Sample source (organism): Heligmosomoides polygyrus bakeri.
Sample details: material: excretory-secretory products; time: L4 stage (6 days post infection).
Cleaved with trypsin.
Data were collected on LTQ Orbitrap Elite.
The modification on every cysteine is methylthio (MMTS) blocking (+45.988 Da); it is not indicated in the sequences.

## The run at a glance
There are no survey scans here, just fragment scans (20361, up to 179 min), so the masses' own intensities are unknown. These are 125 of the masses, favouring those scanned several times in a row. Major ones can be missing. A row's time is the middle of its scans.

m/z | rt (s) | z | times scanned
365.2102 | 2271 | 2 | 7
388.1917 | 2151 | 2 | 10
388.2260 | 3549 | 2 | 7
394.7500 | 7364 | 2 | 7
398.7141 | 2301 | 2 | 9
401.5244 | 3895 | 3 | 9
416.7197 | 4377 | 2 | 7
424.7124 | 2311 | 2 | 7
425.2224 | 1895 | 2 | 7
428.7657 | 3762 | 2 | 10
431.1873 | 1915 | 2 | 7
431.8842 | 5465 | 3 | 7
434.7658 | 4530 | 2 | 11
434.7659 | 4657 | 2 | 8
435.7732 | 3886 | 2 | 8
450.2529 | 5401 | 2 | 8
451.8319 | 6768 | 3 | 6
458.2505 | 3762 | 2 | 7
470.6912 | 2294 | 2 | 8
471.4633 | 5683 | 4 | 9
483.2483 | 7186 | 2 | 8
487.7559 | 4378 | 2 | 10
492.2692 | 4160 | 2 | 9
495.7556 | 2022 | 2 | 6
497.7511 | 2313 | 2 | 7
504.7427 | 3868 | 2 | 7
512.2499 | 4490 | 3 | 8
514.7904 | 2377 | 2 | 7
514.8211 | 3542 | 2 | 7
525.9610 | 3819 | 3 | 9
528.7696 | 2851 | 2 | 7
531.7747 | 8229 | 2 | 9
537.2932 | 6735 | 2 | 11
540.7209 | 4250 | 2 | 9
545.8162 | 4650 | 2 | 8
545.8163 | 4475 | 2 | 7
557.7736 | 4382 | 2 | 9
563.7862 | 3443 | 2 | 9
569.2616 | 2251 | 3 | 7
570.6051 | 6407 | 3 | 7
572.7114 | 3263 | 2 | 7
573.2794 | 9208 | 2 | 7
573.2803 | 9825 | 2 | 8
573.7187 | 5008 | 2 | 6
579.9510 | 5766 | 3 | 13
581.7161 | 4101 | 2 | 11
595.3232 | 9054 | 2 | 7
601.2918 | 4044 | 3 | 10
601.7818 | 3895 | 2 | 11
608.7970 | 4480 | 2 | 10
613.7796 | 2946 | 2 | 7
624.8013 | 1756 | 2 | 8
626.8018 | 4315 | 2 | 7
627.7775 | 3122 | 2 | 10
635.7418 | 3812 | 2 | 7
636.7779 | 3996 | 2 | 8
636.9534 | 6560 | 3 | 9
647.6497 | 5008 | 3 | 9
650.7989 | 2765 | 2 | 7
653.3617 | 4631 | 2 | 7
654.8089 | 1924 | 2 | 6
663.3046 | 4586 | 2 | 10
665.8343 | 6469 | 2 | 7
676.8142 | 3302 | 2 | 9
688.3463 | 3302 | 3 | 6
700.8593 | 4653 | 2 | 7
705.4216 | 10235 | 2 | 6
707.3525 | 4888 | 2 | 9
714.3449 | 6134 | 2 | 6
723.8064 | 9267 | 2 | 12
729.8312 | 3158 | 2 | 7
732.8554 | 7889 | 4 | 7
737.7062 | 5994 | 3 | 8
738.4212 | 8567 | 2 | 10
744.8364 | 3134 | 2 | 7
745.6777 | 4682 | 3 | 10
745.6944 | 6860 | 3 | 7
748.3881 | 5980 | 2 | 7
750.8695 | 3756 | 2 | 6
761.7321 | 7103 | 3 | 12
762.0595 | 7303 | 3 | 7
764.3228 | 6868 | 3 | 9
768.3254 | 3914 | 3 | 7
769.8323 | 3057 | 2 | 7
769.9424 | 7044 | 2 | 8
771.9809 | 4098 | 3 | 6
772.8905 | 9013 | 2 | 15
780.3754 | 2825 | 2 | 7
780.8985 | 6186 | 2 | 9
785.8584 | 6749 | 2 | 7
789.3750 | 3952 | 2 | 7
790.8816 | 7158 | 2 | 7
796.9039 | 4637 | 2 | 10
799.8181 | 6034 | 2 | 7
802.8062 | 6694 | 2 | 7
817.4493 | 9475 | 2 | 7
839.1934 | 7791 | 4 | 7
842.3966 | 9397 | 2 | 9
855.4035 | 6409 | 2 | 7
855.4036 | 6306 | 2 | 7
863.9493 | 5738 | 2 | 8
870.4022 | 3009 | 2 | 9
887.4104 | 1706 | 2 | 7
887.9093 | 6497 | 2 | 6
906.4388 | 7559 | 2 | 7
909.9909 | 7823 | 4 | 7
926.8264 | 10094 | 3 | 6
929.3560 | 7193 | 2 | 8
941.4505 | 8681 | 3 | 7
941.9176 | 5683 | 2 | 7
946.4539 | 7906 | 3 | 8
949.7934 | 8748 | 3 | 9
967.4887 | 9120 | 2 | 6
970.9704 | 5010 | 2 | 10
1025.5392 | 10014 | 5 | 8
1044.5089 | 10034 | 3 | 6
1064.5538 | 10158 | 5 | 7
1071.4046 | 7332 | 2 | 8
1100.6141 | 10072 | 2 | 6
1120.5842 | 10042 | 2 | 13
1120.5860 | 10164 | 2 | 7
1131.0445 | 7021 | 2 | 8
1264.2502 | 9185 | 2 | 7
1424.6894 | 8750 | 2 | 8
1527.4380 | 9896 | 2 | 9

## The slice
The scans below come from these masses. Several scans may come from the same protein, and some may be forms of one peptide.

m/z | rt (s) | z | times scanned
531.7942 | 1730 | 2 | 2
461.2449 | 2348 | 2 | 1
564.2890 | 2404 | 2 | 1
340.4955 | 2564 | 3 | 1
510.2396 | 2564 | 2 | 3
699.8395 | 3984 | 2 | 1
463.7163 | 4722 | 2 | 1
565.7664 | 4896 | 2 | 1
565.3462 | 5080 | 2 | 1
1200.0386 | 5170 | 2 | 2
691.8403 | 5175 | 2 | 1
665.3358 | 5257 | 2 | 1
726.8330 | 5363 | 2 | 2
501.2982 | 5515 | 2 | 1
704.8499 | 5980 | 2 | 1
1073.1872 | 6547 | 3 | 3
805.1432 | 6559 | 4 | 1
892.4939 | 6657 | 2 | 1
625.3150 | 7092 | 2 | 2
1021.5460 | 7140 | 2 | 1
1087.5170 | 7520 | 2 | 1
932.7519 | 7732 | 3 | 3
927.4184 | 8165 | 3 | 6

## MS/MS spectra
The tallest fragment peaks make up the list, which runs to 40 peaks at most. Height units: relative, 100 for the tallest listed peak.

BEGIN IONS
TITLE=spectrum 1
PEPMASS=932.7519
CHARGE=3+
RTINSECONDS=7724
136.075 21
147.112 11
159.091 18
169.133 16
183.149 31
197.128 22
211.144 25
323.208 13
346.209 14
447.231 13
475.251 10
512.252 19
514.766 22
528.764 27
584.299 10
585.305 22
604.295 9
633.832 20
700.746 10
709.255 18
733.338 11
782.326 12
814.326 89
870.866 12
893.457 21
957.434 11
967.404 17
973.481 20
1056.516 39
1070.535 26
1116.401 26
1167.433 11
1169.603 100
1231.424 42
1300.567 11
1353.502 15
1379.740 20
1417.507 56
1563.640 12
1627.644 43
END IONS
Assignments:
  147.112 y1
  346.209 y3
  475.251 y4
  604.295 y5
  733.338 y6
  967.404 y8
  1116.401 y9
  1231.424 y10
  1417.507 y11
  709.255 y11++
  1627.644 y13
  814.326 y13++
  870.866 y14++
  1300.567 y21++
  197.128 b2
  893.457 b8
  447.231 b8++
  1056.516 b9
  528.764 b9++
  1169.603 b10
  585.305 b10++
  633.832 b11++
  1379.740 b12
  1167.433 y10-CH4SO
  1353.502 y11-CH4SO
  700.746 y11-NH3++
  1563.640 y13-CH4SO
  782.326 y13-CH4SO++
  169.133 a2
  183.149 internal LP-CO
  211.144 internal LP
  323.208 internal PPK
  512.252 internal PIWD
  136.075 Imm-Y
  159.091 Imm-W
Candidate: VPPKPENMYLPIWDCSM[+15.9949]EEEAQK - very high, 99%
Source protein: Venom allergen/ancylostoma secreted protein-like 9 (G4XWX8)

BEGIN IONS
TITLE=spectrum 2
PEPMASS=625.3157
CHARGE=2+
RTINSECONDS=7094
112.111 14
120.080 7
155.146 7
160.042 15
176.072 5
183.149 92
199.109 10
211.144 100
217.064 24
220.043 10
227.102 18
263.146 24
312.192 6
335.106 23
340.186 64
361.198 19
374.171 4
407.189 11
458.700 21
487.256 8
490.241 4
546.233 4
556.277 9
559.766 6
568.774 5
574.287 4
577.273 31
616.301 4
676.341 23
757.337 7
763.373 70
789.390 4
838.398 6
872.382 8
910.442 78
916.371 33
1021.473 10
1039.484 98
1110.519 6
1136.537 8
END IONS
Assignments:
  361.198 y2
  490.241 y3
  577.273 y4
  676.341 y5
  763.373 y6
  910.442 y7
  1039.484 y8
  1110.519 y9
  211.144 b2
  340.186 b3
  487.256 b4
  574.287 b5
  1021.473 y8-H2O
  556.277 b5-H2O
  112.111 a1
  183.149 a2
  312.192 a3
  120.080 Imm-F
Candidate: [+26.0157]-LAEFSVSEWR - moderate, 80%; or another sequence or form - very low, 20%
Source protein: Venom allergen/ancylostoma secreted protein-like 9 (G4XWX8), if the peptide is right

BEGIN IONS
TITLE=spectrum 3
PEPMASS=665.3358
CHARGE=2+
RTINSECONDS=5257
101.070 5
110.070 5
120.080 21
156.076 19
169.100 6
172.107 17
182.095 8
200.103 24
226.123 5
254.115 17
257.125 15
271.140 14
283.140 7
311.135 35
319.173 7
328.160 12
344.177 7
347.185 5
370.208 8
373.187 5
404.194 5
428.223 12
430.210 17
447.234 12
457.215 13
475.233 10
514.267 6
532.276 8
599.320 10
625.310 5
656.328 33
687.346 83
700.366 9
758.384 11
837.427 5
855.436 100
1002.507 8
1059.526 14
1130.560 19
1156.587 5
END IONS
Assignments:
  156.076 y1
  257.125 y2
  370.208 y3
  687.346 y6
  344.177 y6++
  758.384 y7
  855.436 y8
  428.223 y8++
  1002.507 y9
  1059.526 y10
  1130.560 y11
  200.103 b2
  271.140 b3
  328.160 b4
  475.233 b5
  837.427 y8-H2O
  182.095 b2-H2O
  254.115 b3-NH3
  311.135 b4-NH3
  457.215 b5-H2O
  625.310 b7-H2O
  1156.587 b12-H2O
  101.070 a1
  172.107 a2
  447.234 a5
  656.328 precursor-H2O++
  373.187 internal AGFP
  532.276 internal PGYLT
  599.320 internal PAPGYL
  110.070 Imm-H
  120.080 Imm-F
Candidate: QAAGFPAPGYLTH - very high, 99%
Source protein: Apyrase (A0A183G8J6)

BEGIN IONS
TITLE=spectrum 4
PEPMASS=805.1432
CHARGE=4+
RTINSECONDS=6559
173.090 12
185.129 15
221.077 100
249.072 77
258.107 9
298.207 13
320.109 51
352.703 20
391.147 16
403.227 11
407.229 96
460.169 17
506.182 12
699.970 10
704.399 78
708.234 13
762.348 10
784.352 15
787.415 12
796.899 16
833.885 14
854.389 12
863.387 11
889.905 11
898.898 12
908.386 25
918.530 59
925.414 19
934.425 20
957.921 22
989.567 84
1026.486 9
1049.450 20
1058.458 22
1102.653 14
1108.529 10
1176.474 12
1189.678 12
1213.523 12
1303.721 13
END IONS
Assignments:
  407.229 y3
  704.399 y6
  352.703 y6++
  403.227 y7++
  918.530 y8
  989.567 y9
  1102.653 y10
  1189.678 y11
  1303.721 y12
  249.072 b2
  320.109 b3
  391.147 b4
  708.234 b7
  1176.474 b11
  908.386 b17++
  957.921 b18++
  1058.458 b20++
  1049.450 b20-H2O++
  221.077 a2
  185.129 internal LA
  258.107 internal AAD
Candidate: CVAADSDPNTRPGIEENVNSLAITPSIPYK - very high, 99%
Source protein: Venom allergen/ancylostoma secreted protein-like 9 (G4XWX8)

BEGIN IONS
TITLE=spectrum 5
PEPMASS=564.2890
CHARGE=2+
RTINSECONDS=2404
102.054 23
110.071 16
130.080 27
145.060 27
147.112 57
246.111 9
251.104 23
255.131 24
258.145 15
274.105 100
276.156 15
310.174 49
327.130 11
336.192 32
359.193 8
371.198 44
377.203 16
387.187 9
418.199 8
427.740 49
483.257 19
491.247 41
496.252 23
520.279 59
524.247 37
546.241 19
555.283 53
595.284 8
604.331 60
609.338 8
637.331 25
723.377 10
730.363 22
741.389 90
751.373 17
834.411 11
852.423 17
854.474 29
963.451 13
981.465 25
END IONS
Assignments:
  147.112 y1
  276.156 y2
  377.203 y3
  491.247 y4
  604.331 y5
  741.389 y6
  371.198 y6++
  854.474 y7
  427.740 y7++
  145.060 b2
  274.105 b3
  387.187 b4
  524.247 b5
  637.331 b6
  751.373 b7
  852.423 b8
  981.465 b9
  258.145 y2-H2O
  359.193 y3-H2O
  723.377 y6-H2O
  483.257 y8-H2O++
  834.411 b8-H2O
  418.199 b8-NH3++
  963.451 b9-H2O
  246.111 a3
  496.252 a5
  609.338 a6
  555.283 precursor-H2O++
  102.054 Imm-E
  110.071 Imm-H
Candidate: SGELHLNTEK - very high, 99%
Source protein: Apyrase (A0A183G8J6)

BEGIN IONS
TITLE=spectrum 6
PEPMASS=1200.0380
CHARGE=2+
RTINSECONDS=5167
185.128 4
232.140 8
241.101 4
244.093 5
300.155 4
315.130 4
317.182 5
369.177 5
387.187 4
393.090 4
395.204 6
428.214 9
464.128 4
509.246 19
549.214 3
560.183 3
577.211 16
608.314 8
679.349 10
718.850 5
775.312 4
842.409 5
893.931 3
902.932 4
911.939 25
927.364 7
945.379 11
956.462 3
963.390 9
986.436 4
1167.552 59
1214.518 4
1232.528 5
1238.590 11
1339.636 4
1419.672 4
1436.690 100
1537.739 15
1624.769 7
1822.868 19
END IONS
Assignments:
  232.140 y2
  395.204 y3
  509.246 y4
  608.314 y5
  679.349 y6
  842.409 y7
  956.462 y8
  1167.552 y10
  1238.590 y11
  1339.636 y12
  1436.690 y13
  718.850 y13++
  1537.739 y14
  1624.769 y15
  1822.868 y17
  911.939 y17++
  986.436 y18++
  185.128 b2
  300.155 b3
  428.214 b4
  577.211 b5
  775.312 b7
  963.390 b9
  1232.528 b12
  1419.672 y13-NH3
  902.932 y17-H2O++
  560.183 b5-NH3
  945.379 b9-H2O
  1214.518 b12-H2O
  549.214 a5
  244.093 internal DQ
  315.130 internal ADQ
  387.187 internal PTST
  393.090 internal DQC
  464.128 internal ADQC
Candidate: LADQCPTSTPTAPNNYAVNYGR - very high, 99%
Source protein: Venom allergen/ancylostoma secreted protein-like 9 (G4XWX8)

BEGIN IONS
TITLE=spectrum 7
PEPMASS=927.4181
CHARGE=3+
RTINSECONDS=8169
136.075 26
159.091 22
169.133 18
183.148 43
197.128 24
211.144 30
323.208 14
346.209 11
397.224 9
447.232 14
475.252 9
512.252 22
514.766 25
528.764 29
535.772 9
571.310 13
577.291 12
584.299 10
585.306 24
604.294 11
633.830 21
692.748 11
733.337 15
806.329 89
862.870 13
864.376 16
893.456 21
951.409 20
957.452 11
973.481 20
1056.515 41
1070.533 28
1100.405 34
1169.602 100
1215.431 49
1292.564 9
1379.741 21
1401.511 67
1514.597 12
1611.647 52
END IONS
Against scan 1, the neutral mass is about 16.00 Da lighter. Shared peaks include that scan's b10, b10++, b11++, b12, y3, y4, y5 and y6. Moved by the same mass: scan 1's y8 to 951.409, y9 to 1100.405, y10 to 1215.431, y11 to 1401.511, y13 to 1611.647.
Assignments:
  346.209 y3
  475.252 y4
  604.294 y5
  733.337 y6
  864.376 y7
  951.409 y8
  1100.405 y9
  1215.431 y10
  1401.511 y11
  1514.597 y12
  1611.647 y13
  806.329 y13++
  862.870 y14++
  1292.564 y21++
  197.128 b2
  893.456 b8
  447.232 b8++
  1056.515 b9
  528.764 b9++
  1169.602 b10
  585.306 b10++
  633.830 b11++
  1379.741 b12
  692.748 y11-NH3++
  169.133 a2
  183.148 internal LP-CO
  211.144 internal LP
  323.208 internal PPK
  397.224 internal PIW
  512.252 internal PIWD
  136.075 Imm-Y
  159.091 Imm-W
Candidate: VPPKPENMYLPIWDCSMEEEAQK - very high, 99%
Source protein: Venom allergen/ancylostoma secreted protein-like 9 (G4XWX8)

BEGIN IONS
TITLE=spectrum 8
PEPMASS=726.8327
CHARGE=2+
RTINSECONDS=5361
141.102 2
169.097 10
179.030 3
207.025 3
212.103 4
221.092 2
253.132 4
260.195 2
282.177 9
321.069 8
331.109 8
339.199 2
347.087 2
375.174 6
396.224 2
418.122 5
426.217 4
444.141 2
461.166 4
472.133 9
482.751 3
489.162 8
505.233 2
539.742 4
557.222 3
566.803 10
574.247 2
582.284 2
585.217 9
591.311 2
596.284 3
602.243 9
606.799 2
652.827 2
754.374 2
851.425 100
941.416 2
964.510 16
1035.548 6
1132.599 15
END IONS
Assignments:
  591.311 y5
  754.374 y6
  851.425 y7
  426.217 y7++
  964.510 y8
  1035.548 y9
  1132.599 y10
  566.803 y10++
  207.025 b2
  321.069 b3
  418.122 b4
  489.162 b5
  602.243 b6
  472.133 b5-NH3
  585.217 b6-NH3
  179.030 a2
  461.166 a5
  574.247 a6
  141.102 internal PA-CO
  169.097 internal PA
  212.103 internal NP
  396.224 internal NPAL
Candidate: GCNPALPYTDVTR - very high, 99%
Source protein: Venom allergen/ancylostoma secreted protein-like 9 (G4XWX8)

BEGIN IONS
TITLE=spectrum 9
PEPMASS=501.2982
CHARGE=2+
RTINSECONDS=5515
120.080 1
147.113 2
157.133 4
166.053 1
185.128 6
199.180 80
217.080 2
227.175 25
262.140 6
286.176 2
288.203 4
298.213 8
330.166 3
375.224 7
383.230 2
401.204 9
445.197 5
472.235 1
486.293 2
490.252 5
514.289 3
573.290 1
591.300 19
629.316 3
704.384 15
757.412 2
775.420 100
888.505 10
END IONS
Assignments:
  147.113 y1
  262.140 y2
  375.224 y3
  490.252 y4
  591.300 y5
  704.384 y6
  775.420 y7
  888.505 y8
  227.175 b2
  298.213 b3
  573.290 y5-H2O
  757.412 y7-H2O
  199.180 a2
  157.133 internal IA-CO
  185.128 internal IA
  286.176 internal AIT
  330.166 internal ITD
  401.204 internal AITD
Candidate: LIAITDLDK - very high, 99%
Source protein: Apyrase (A0A183G8J6)

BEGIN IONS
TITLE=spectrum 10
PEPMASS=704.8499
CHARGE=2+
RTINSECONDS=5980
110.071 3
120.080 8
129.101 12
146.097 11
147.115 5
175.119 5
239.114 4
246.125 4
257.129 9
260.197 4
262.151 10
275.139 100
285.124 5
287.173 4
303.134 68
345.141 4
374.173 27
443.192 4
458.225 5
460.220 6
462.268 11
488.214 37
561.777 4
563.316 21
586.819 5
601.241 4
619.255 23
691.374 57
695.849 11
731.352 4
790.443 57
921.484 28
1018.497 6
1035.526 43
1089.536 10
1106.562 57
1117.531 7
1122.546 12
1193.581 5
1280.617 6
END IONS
Assignments:
  175.119 y1
  262.151 y2
  462.268 y4
  563.316 y5
  691.374 y6
  790.443 y7
  921.484 y8
  1035.526 y9
  1106.562 y10
  303.134 b2
  374.173 b3
  488.214 b4
  619.255 b5
  1018.497 y9-NH3
  1089.536 y10-NH3
  285.124 b2-H2O
  601.241 b5-H2O
  275.139 a2
  460.220 a4
  695.849 precursor-H2O++
  120.080 Imm-F
Candidate: [+26.0157]-EFANMVQTSISR - high, 90%
Source protein: Venom allergen/ancylostoma secreted protein-like 9 (G4XWX8)

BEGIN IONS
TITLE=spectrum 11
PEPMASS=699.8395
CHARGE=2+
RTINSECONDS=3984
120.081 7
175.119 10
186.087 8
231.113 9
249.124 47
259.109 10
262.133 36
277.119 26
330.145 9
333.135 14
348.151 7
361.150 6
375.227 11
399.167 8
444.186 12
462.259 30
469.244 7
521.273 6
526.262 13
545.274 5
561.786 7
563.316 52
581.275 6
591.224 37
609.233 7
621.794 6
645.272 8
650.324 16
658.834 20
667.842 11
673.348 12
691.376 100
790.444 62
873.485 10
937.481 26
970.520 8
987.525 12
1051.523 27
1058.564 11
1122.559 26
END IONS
Against scan 10, this peptide measures about 10.02 Da lighter. Recurring here: scan 10's y1, y5, y6 and y7. Moved by the same mass: scan 10's b5 to 609.233.
Assignments:
  175.119 y1
  563.316 y5
  691.376 y6
  790.444 y7
  937.481 y8
  469.244 y8++
  1051.523 y9
  526.262 y9++
  1122.559 y10
  561.786 y10++
  277.119 b2
  609.233 b5
  873.485 y8-CH4SO
  987.525 y9-CH4SO
  1058.564 y10-CH4SO
  259.109 b2-H2O
  330.145 b3-H2O
  444.186 b4-H2O
  591.224 b5-H2O
  249.124 a2
  667.842 precursor-CH4SO++
  186.087 internal AN
  120.081 Imm-F
Candidate: EFANM[+15.9949]VQTSISR - very high, 99%
Source protein: Venom allergen/ancylostoma secreted protein-like 9 (G4XWX8)

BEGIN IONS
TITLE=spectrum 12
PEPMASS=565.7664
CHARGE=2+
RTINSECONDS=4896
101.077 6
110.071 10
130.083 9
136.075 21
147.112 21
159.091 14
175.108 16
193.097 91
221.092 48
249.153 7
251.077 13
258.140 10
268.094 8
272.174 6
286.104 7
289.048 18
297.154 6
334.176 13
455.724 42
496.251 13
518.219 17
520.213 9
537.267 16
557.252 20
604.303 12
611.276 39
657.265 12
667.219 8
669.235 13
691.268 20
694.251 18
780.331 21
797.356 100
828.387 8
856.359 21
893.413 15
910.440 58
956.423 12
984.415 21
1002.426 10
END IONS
Assignments:
  147.112 y1
  611.276 y5
  797.356 y6
  910.440 y7
  455.724 y7++
  221.092 b2
  334.176 b3
  657.265 b5
  856.359 b7
  984.415 b8
  780.331 y6-NH3
  893.413 y7-NH3
  193.097 a2
  956.423 a8
  557.252 precursor-NH3++
  136.075 Imm-Y
  159.091 Imm-W
Candidate: GYLWDAQQK with a sodium ion in place of a proton (+21.982 Da); the site is not settled - high, 90%
Source protein: Venom allergen/ancylostoma secreted protein-like 9 (G4XWX8)

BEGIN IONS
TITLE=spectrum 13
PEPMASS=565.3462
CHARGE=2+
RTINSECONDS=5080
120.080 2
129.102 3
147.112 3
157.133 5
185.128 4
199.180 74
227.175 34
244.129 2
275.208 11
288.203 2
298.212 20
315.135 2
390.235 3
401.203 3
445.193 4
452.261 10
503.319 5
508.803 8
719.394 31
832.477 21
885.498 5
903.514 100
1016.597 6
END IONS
Relative to scan 9, this peptide measures about 128.10 Da heavier. The peaks in common include scan 9's b2, b3 and y1. Shifted by that mass: that scan's y2 to 390.235 (y3 here), y3 to 503.319 (y4 here), y5 to 719.394 (y6 here), y6 to 832.477 (y7 here), y7 to 903.514 (y8 here).
Assignments:
  147.112 y1
  275.208 y2
  390.235 y3
  503.319 y4
  719.394 y6
  832.477 y7
  903.514 y8
  452.261 y8++
  1016.597 y9
  508.803 y9++
  227.175 b2
  298.212 b3
  129.102 y1-H2O
  885.498 y8-H2O
  199.180 a2
  157.133 internal IA-CO
  185.128 internal IA
  244.129 internal DK
  401.203 internal AITD
  445.193 internal TDLD
Candidate: LIAITDLDKK - very high, 99%
Source protein: Apyrase (A0A183G8J6)

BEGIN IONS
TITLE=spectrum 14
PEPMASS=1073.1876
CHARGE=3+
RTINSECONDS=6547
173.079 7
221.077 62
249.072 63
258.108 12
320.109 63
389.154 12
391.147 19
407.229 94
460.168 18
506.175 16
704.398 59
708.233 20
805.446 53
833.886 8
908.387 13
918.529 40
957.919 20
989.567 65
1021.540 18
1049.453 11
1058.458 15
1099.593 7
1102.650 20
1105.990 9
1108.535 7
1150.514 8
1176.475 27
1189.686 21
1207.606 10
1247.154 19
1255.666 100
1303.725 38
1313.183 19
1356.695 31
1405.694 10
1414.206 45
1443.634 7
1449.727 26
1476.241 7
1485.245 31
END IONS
Same neutral mass as scan 4, at another charge and at about the same time. The peaks in common include that scan's b20++, y3, y6, y8, y9, y10, y11 and y12.
Assignments:
  407.229 y3
  704.398 y6
  805.446 y7
  918.529 y8
  989.567 y9
  1102.650 y10
  1189.686 y11
  1303.725 y12
  1021.540 y19++
  1099.593 y20++
  1255.666 y23++
  1313.183 y24++
  1356.695 y25++
  1414.206 y26++
  1449.727 y27++
  1485.245 y28++
  249.072 b2
  320.109 b3
  391.147 b4
  506.175 b5
  708.233 b7
  1176.475 b11
  1443.634 b14
  908.387 b17++
  957.919 b18++
  1058.458 b20++
  1150.514 b22++
  1247.154 y23-NH3++
  1405.694 y26-NH3++
  1476.241 y28-H2O++
  1049.453 b20-H2O++
  1105.990 b21-H2O++
  221.077 a2
  258.108 internal AAD
Candidate: CVAADSDPNTRPGIEENVNSLAITPSIPYK - very high, 99%
Source protein: Venom allergen/ancylostoma secreted protein-like 9 (G4XWX8)

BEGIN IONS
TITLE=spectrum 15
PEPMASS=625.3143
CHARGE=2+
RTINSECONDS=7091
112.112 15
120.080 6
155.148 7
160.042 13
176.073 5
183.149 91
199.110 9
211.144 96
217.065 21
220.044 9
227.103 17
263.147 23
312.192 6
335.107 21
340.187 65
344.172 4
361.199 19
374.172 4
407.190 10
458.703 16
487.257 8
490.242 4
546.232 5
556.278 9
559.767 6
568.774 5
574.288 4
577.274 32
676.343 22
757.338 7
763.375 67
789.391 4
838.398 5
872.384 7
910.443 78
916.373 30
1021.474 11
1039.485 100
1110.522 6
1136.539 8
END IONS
Assignments:
  361.199 y2
  490.242 y3
  577.274 y4
  676.343 y5
  763.375 y6
  910.443 y7
  1039.485 y8
  1110.522 y9
  211.144 b2
  340.187 b3
  487.257 b4
  574.288 b5
  344.172 y2-NH3
  1021.474 y8-H2O
  556.278 b5-H2O
  112.112 a1
  183.149 a2
  312.192 a3
  120.080 Imm-F
Candidate: [+26.0157]-LAEFSVSEWR - moderate, 80%; or another sequence or form - very low, 20%
Source protein: Venom allergen/ancylostoma secreted protein-like 9 (G4XWX8), if the peptide is right

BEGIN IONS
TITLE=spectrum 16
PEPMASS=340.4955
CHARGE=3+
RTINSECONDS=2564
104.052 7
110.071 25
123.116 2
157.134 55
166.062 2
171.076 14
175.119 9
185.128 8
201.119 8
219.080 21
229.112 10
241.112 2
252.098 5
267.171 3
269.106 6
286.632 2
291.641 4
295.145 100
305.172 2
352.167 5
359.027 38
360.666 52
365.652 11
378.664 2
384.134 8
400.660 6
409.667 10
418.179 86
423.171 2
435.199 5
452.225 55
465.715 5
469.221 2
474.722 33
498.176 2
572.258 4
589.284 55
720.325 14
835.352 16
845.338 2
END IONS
Assignments:
  175.119 y1
  452.225 y3
  589.284 y4
  295.145 y4++
  720.325 y5
  360.666 y5++
  835.352 y6
  418.179 y6++
  474.722 y7++
  185.128 b2
  435.199 y3-NH3
  572.258 y4-NH3
  286.632 y4-NH3++
  409.667 y6-NH3++
  465.715 y7-H2O++
  157.134 a2
  241.112 internal MH-CO
  269.106 internal MH
  384.134 internal DMH
  498.176 internal DMHN
  104.052 Imm-M
  110.071 Imm-H
Candidate: ALDMHNYR - high, 90%; or AIDMHNYR - very low, 10%
I/L variants: identical fragment masses.
Source protein: Venom allergen/ancylostoma secreted protein-like 9 (G4XWX8)

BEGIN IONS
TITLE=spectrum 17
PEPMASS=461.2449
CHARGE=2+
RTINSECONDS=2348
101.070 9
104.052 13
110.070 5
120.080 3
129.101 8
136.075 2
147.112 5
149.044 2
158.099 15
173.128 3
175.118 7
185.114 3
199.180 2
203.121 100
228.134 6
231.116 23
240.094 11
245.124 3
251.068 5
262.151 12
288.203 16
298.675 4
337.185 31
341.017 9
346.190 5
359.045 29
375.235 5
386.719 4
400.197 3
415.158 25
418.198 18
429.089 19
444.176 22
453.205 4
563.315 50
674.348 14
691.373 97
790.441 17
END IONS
Compared with scan 11, the neutral mass is about 477.19 Da lighter. Shared peaks include that scan's y1, y5, y6 and y7.
Assignments:
  175.118 y1
  262.151 y2
  375.235 y3
  563.315 y5
  691.373 y6
  346.190 y6++
  790.441 y7
  231.116 b2
  245.124 y2-NH3
  674.348 y6-NH3
  337.185 y6-H2O++
  386.719 y7-H2O++
  203.121 a2
  228.134 internal VQ
  101.070 Imm-Q
  104.052 Imm-M
Candidate: MVQTSISR - very high, 99%
Source protein: Venom allergen/ancylostoma secreted protein-like 9 (G4XWX8)

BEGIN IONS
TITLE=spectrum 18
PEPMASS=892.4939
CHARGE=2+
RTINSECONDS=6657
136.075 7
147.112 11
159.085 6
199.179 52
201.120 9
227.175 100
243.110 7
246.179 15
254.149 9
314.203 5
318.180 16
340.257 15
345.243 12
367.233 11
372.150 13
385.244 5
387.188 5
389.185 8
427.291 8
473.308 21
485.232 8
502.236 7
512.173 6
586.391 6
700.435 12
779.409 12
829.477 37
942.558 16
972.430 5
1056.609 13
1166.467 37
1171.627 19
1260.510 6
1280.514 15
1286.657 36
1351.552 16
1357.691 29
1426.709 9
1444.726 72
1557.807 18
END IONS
Assignments:
  147.112 y1
  246.179 y2
  473.308 y4
  586.391 y5
  700.435 y6
  829.477 y7
  942.558 y8
  1056.609 y9
  1171.627 y10
  1286.657 y11
  1357.691 y12
  1444.726 y13
  1557.807 y14
  779.409 y14++
  227.175 b2
  340.257 b3
  427.291 b4
  1426.709 y13-H2O
  199.179 a2
  385.244 internal LISA
  387.188 internal ISAD
  485.232 internal ENIQ
Candidate: LLISADDNIENIQVVK - very high, 99%
Source protein: Apyrase (A0A183G8J6)

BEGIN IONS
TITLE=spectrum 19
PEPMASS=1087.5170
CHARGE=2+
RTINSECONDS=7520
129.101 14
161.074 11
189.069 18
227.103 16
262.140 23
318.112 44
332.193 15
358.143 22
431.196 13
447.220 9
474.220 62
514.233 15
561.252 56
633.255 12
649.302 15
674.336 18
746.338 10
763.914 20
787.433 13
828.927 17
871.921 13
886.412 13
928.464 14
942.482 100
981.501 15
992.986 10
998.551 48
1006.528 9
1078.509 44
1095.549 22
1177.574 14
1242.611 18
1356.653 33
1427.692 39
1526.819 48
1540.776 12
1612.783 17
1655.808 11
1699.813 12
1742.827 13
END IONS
Assignments:
  262.140 y2
  474.220 y4
  561.252 y5
  674.336 y6
  981.501 y9
  1095.549 y10
  1242.611 y11
  1356.653 y12
  1427.692 y13
  1540.776 y14
  1655.808 y15
  1742.827 y16
  871.921 y16++
  928.464 y17++
  992.986 y18++
  189.069 b2
  318.112 b3
  431.196 b4
  633.255 b6
  746.338 b7
  1612.783 b15
  1699.813 b16
  129.101 y1-H2O
  161.074 a2
Candidate: GMELSDLANFNGHLLSPDDK as its M+1 isotope - very high, 99%
Source protein: Apyrase (A0A183G8J6)

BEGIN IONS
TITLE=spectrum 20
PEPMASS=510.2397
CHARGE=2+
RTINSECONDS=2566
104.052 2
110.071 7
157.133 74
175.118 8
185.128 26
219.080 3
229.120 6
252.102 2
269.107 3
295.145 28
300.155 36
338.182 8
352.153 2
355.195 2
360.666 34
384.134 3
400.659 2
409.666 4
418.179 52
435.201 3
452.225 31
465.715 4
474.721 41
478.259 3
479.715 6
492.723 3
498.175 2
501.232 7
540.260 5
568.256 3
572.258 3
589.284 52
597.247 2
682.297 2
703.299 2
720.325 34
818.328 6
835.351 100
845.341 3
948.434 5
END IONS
Same neutral mass as scan 16, at another charge and at about the same time. Recurring here: scan 16's y3, y4, y4++, y5, y5++, y6, y6++ and y7++.
Assignments:
  175.118 y1
  338.182 y2
  452.225 y3
  589.284 y4
  295.145 y4++
  720.325 y5
  360.666 y5++
  835.351 y6
  418.179 y6++
  948.434 y7
  474.721 y7++
  185.128 b2
  300.155 b3
  568.256 b5
  682.297 b6
  435.201 y3-NH3
  572.258 y4-NH3
  703.299 y5-NH3
  352.153 y5-NH3++
  818.328 y6-NH3
  409.666 y6-NH3++
  465.715 y7-H2O++
  157.133 a2
  540.260 a5
  501.232 precursor-H2O++
  229.120 internal LD
  269.107 internal MH
  384.134 internal DMH
  498.175 internal DMHN
  104.052 Imm-M
  110.071 Imm-H
Candidate: ALDMHNYR - high, 90%; or AIDMHNYR - very low, 10%
I/L variants: identical fragment masses.
Source protein: Venom allergen/ancylostoma secreted protein-like 9 (G4XWX8)

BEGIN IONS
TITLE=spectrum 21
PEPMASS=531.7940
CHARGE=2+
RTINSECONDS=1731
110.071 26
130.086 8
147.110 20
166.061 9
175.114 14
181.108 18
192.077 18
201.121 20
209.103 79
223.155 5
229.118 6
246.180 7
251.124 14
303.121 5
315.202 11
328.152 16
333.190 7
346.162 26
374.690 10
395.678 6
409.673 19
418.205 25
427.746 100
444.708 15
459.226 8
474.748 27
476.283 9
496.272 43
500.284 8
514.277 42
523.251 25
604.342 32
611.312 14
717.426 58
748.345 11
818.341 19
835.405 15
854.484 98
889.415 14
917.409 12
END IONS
Assignments:
  476.283 y4
  604.342 y5
  717.426 y6
  854.484 y7
  427.746 y7++
  496.272 y8++
  209.103 b2
  346.162 b3
  328.152 b3-H2O
  181.108 a2
  110.071 Imm-H
Candidate: AHHLQSTIR - very high, 99%
Source protein: Venom allergen/ancylostoma secreted protein-like 9 (G4XWX8)

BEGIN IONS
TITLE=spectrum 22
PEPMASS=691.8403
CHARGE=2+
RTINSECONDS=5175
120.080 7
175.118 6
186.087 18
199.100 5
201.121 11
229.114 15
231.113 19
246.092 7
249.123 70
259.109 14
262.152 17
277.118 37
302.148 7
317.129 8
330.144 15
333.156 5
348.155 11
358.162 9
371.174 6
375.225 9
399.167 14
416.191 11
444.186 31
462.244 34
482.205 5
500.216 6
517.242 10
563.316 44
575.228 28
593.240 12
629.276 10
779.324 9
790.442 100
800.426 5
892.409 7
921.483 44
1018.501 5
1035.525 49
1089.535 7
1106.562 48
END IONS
Against scan 11, the neutral mass is about 16.00 Da lighter. The peaks in common include scan 11's b2, y1, y5 and y7. Moved by the same mass: scan 11's b5 to 593.240, y8 to 921.483, y9 to 1035.525, y10 to 1106.562.
Assignments:
  175.118 y1
  262.152 y2
  563.316 y5
  790.442 y7
  921.483 y8
  1035.525 y9
  1106.562 y10
  277.118 b2
  348.155 b3
  593.240 b5
  1018.501 y9-NH3
  1089.535 y10-NH3
  259.109 b2-H2O
  330.144 b3-H2O
  444.186 b4-H2O
  575.228 b5-H2O
  249.123 a2
  186.087 internal AN
  201.121 internal SI
  246.092 internal NM
  317.129 internal ANM
  333.156 internal FAN
  120.080 Imm-F
Candidate: EFANMVQTSISR - very high, 99%
Source protein: Venom allergen/ancylostoma secreted protein-like 9 (G4XWX8)

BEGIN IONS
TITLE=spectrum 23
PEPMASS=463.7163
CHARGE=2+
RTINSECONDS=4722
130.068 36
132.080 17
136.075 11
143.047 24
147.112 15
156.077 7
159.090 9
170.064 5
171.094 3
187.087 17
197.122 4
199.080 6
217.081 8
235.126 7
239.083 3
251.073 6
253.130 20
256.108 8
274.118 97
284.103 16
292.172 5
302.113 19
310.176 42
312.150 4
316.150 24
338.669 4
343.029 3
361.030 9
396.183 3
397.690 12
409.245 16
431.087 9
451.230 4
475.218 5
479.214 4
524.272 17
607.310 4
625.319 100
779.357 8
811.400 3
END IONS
Assignments:
  147.112 y1
  310.176 y2
  409.245 y3
  524.272 y4
  625.319 y5
  811.400 y6
  302.113 b2
  607.310 y5-H2O
  397.690 y6-NH3++
  284.103 b2-H2O
  274.118 a2
  217.081 internal TD
  316.150 internal TDV
  479.214 internal TDVY
  136.075 Imm-Y
  159.090 Imm-W
Candidate: DWTDVYK - very high, 99%
Source protein: Apyrase (A0A183G8J6)

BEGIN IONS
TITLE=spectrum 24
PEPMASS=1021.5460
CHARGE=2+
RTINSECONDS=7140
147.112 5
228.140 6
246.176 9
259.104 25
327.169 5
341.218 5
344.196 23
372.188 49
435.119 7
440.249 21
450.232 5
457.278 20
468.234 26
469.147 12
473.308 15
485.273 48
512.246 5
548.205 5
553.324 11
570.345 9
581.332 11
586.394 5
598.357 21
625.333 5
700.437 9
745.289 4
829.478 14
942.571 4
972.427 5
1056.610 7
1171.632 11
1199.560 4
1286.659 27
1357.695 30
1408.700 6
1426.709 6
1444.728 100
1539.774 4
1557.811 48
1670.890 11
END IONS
Compared with scan 18, this peptide measures about 258.10 Da heavier. Recurring here: that scan's y7, y8, y9, y10, y11, y12, y13 and y14. Moved by the same mass: scan 18's b2 to 485.273 (b5 here), b3 to 598.357 (b6 here).
Assignments:
  147.112 y1
  473.308 y4
  586.394 y5
  700.437 y6
  829.478 y7
  942.571 y8
  1056.610 y9
  1171.632 y10
  1286.659 y11
  1357.695 y12
  1444.728 y13
  1557.811 y14
  1670.890 y15
  259.104 b3
  372.188 b4
  485.273 b5
  598.357 b6
  1426.709 y13-H2O
  581.332 b6-NH3
  457.278 a5
  341.218 internal NLL
Candidate: GSNLLISADDNIENIQVVK - very high, 99%
Source protein: Apyrase (A0A183G8J6)

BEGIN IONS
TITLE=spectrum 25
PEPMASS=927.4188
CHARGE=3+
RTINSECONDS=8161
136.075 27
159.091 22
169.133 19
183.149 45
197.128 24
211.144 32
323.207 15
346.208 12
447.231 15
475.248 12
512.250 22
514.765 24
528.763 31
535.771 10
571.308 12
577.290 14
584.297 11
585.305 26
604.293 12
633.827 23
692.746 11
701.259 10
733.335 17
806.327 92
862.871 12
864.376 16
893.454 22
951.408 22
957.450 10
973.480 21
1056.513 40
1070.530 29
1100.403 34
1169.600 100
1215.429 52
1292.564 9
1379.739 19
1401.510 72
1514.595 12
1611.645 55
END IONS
The same precursor as scan 7 and at about the same time. Shared peaks include that scan's y9, y10, y11, y12, y13, y13++, y14++ and y21++.
Assignments:
  346.208 y3
  475.248 y4
  604.293 y5
  733.335 y6
  864.376 y7
  951.408 y8
  1100.403 y9
  1215.429 y10
  1401.510 y11
  701.259 y11++
  1514.595 y12
  1611.645 y13
  806.327 y13++
  862.871 y14++
  1292.564 y21++
  197.128 b2
  893.454 b8
  447.231 b8++
  1056.513 b9
  528.763 b9++
  1169.600 b10
  585.305 b10++
  633.827 b11++
  1379.739 b12
  692.746 y11-NH3++
  169.133 a2
  183.149 internal LP-CO
  211.144 internal LP
  323.207 internal PPK
  512.250 internal PIWD
  136.075 Imm-Y
  159.091 Imm-W
Candidate: VPPKPENMYLPIWDCSMEEEAQK - very high, 99%
Source protein: Venom allergen/ancylostoma secreted protein-like 9 (G4XWX8)

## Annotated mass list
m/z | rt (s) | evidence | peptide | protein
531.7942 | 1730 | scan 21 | AHHLQSTIR | Venom allergen/ancylostoma secreted protein-like 9 (G4XWX8)
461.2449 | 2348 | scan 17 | MVQTSISR | Venom allergen/ancylostoma secreted protein-like 9 (G4XWX8)
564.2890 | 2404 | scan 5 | SGELHLNTEK | Apyrase (A0A183G8J6)
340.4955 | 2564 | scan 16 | ALDMHNYR | Venom allergen/ancylostoma secreted protein-like 9 (G4XWX8)
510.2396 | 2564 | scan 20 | ALDMHNYR | Venom allergen/ancylostoma secreted protein-like 9 (G4XWX8)
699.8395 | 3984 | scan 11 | EFANM[+15.9949]VQTSISR | Venom allergen/ancylostoma secreted protein-like 9 (G4XWX8)
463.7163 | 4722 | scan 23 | DWTDVYK | Apyrase (A0A183G8J6)
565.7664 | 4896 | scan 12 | GYLWDAQQK with a sodium ion in place of a proton (+21.982 Da) (unlocalised) | Venom allergen/ancylostoma secreted protein-like 9 (G4XWX8)
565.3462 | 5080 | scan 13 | LIAITDLDKK | Apyrase (A0A183G8J6)
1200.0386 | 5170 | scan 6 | LADQCPTSTPTAPNNYAVNYGR | Venom allergen/ancylostoma secreted protein-like 9 (G4XWX8)
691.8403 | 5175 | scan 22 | EFANMVQTSISR | Venom allergen/ancylostoma secreted protein-like 9 (G4XWX8)
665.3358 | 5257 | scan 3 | QAAGFPAPGYLTH | Apyrase (A0A183G8J6)
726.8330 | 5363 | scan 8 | GCNPALPYTDVTR | Venom allergen/ancylostoma secreted protein-like 9 (G4XWX8)
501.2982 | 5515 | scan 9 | LIAITDLDK | Apyrase (A0A183G8J6)
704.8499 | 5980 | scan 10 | [+26.0157]-EFANMVQTSISR | Venom allergen/ancylostoma secreted protein-like 9 (G4XWX8)
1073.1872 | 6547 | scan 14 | CVAADSDPNTRPGIEENVNSLAITPSIPYK | Venom allergen/ancylostoma secreted protein-like 9 (G4XWX8)
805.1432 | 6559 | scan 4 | CVAADSDPNTRPGIEENVNSLAITPSIPYK | Venom allergen/ancylostoma secreted protein-like 9 (G4XWX8)
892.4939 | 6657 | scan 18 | LLISADDNIENIQVVK | Apyrase (A0A183G8J6)
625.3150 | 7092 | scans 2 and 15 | [+26.0157]-LAEFSVSEWR (uncertain) | Venom allergen/ancylostoma secreted protein-like 9 (G4XWX8), if the peptide is right
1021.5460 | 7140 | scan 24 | GSNLLISADDNIENIQVVK | Apyrase (A0A183G8J6)
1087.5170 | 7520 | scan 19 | GMELSDLANFNGHLLSPDDK as its M+1 isotope | Apyrase (A0A183G8J6)
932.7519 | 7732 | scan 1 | VPPKPENMYLPIWDCSM[+15.9949]EEEAQK | Venom allergen/ancylostoma secreted protein-like 9 (G4XWX8)
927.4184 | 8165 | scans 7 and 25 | VPPKPENMYLPIWDCSMEEEAQK | Venom allergen/ancylostoma secreted protein-like 9 (G4XWX8)

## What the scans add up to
- Scans 1, 4, 6, 7, 8, 10, 11, 12, 14, 16, 17, 20, 21, 22 and 25: 9 peptides of Venom allergen/ancylostoma secreted protein-like 9 (G4XWX8). These scans cover residues 29-41, 58-111, 146-157, 258-265, 308-337 and 366-374 of its 443 residues. Scans 2 and 15 may belong here too.
- Scans 3, 5, 9, 13, 18, 19, 23 and 24: 8 peptides of Apyrase (A0A183G8J6). These scans cover residues 18-27, 43-52, 77-96, 174-180, 184-196 and 229-247 of its 316 residues.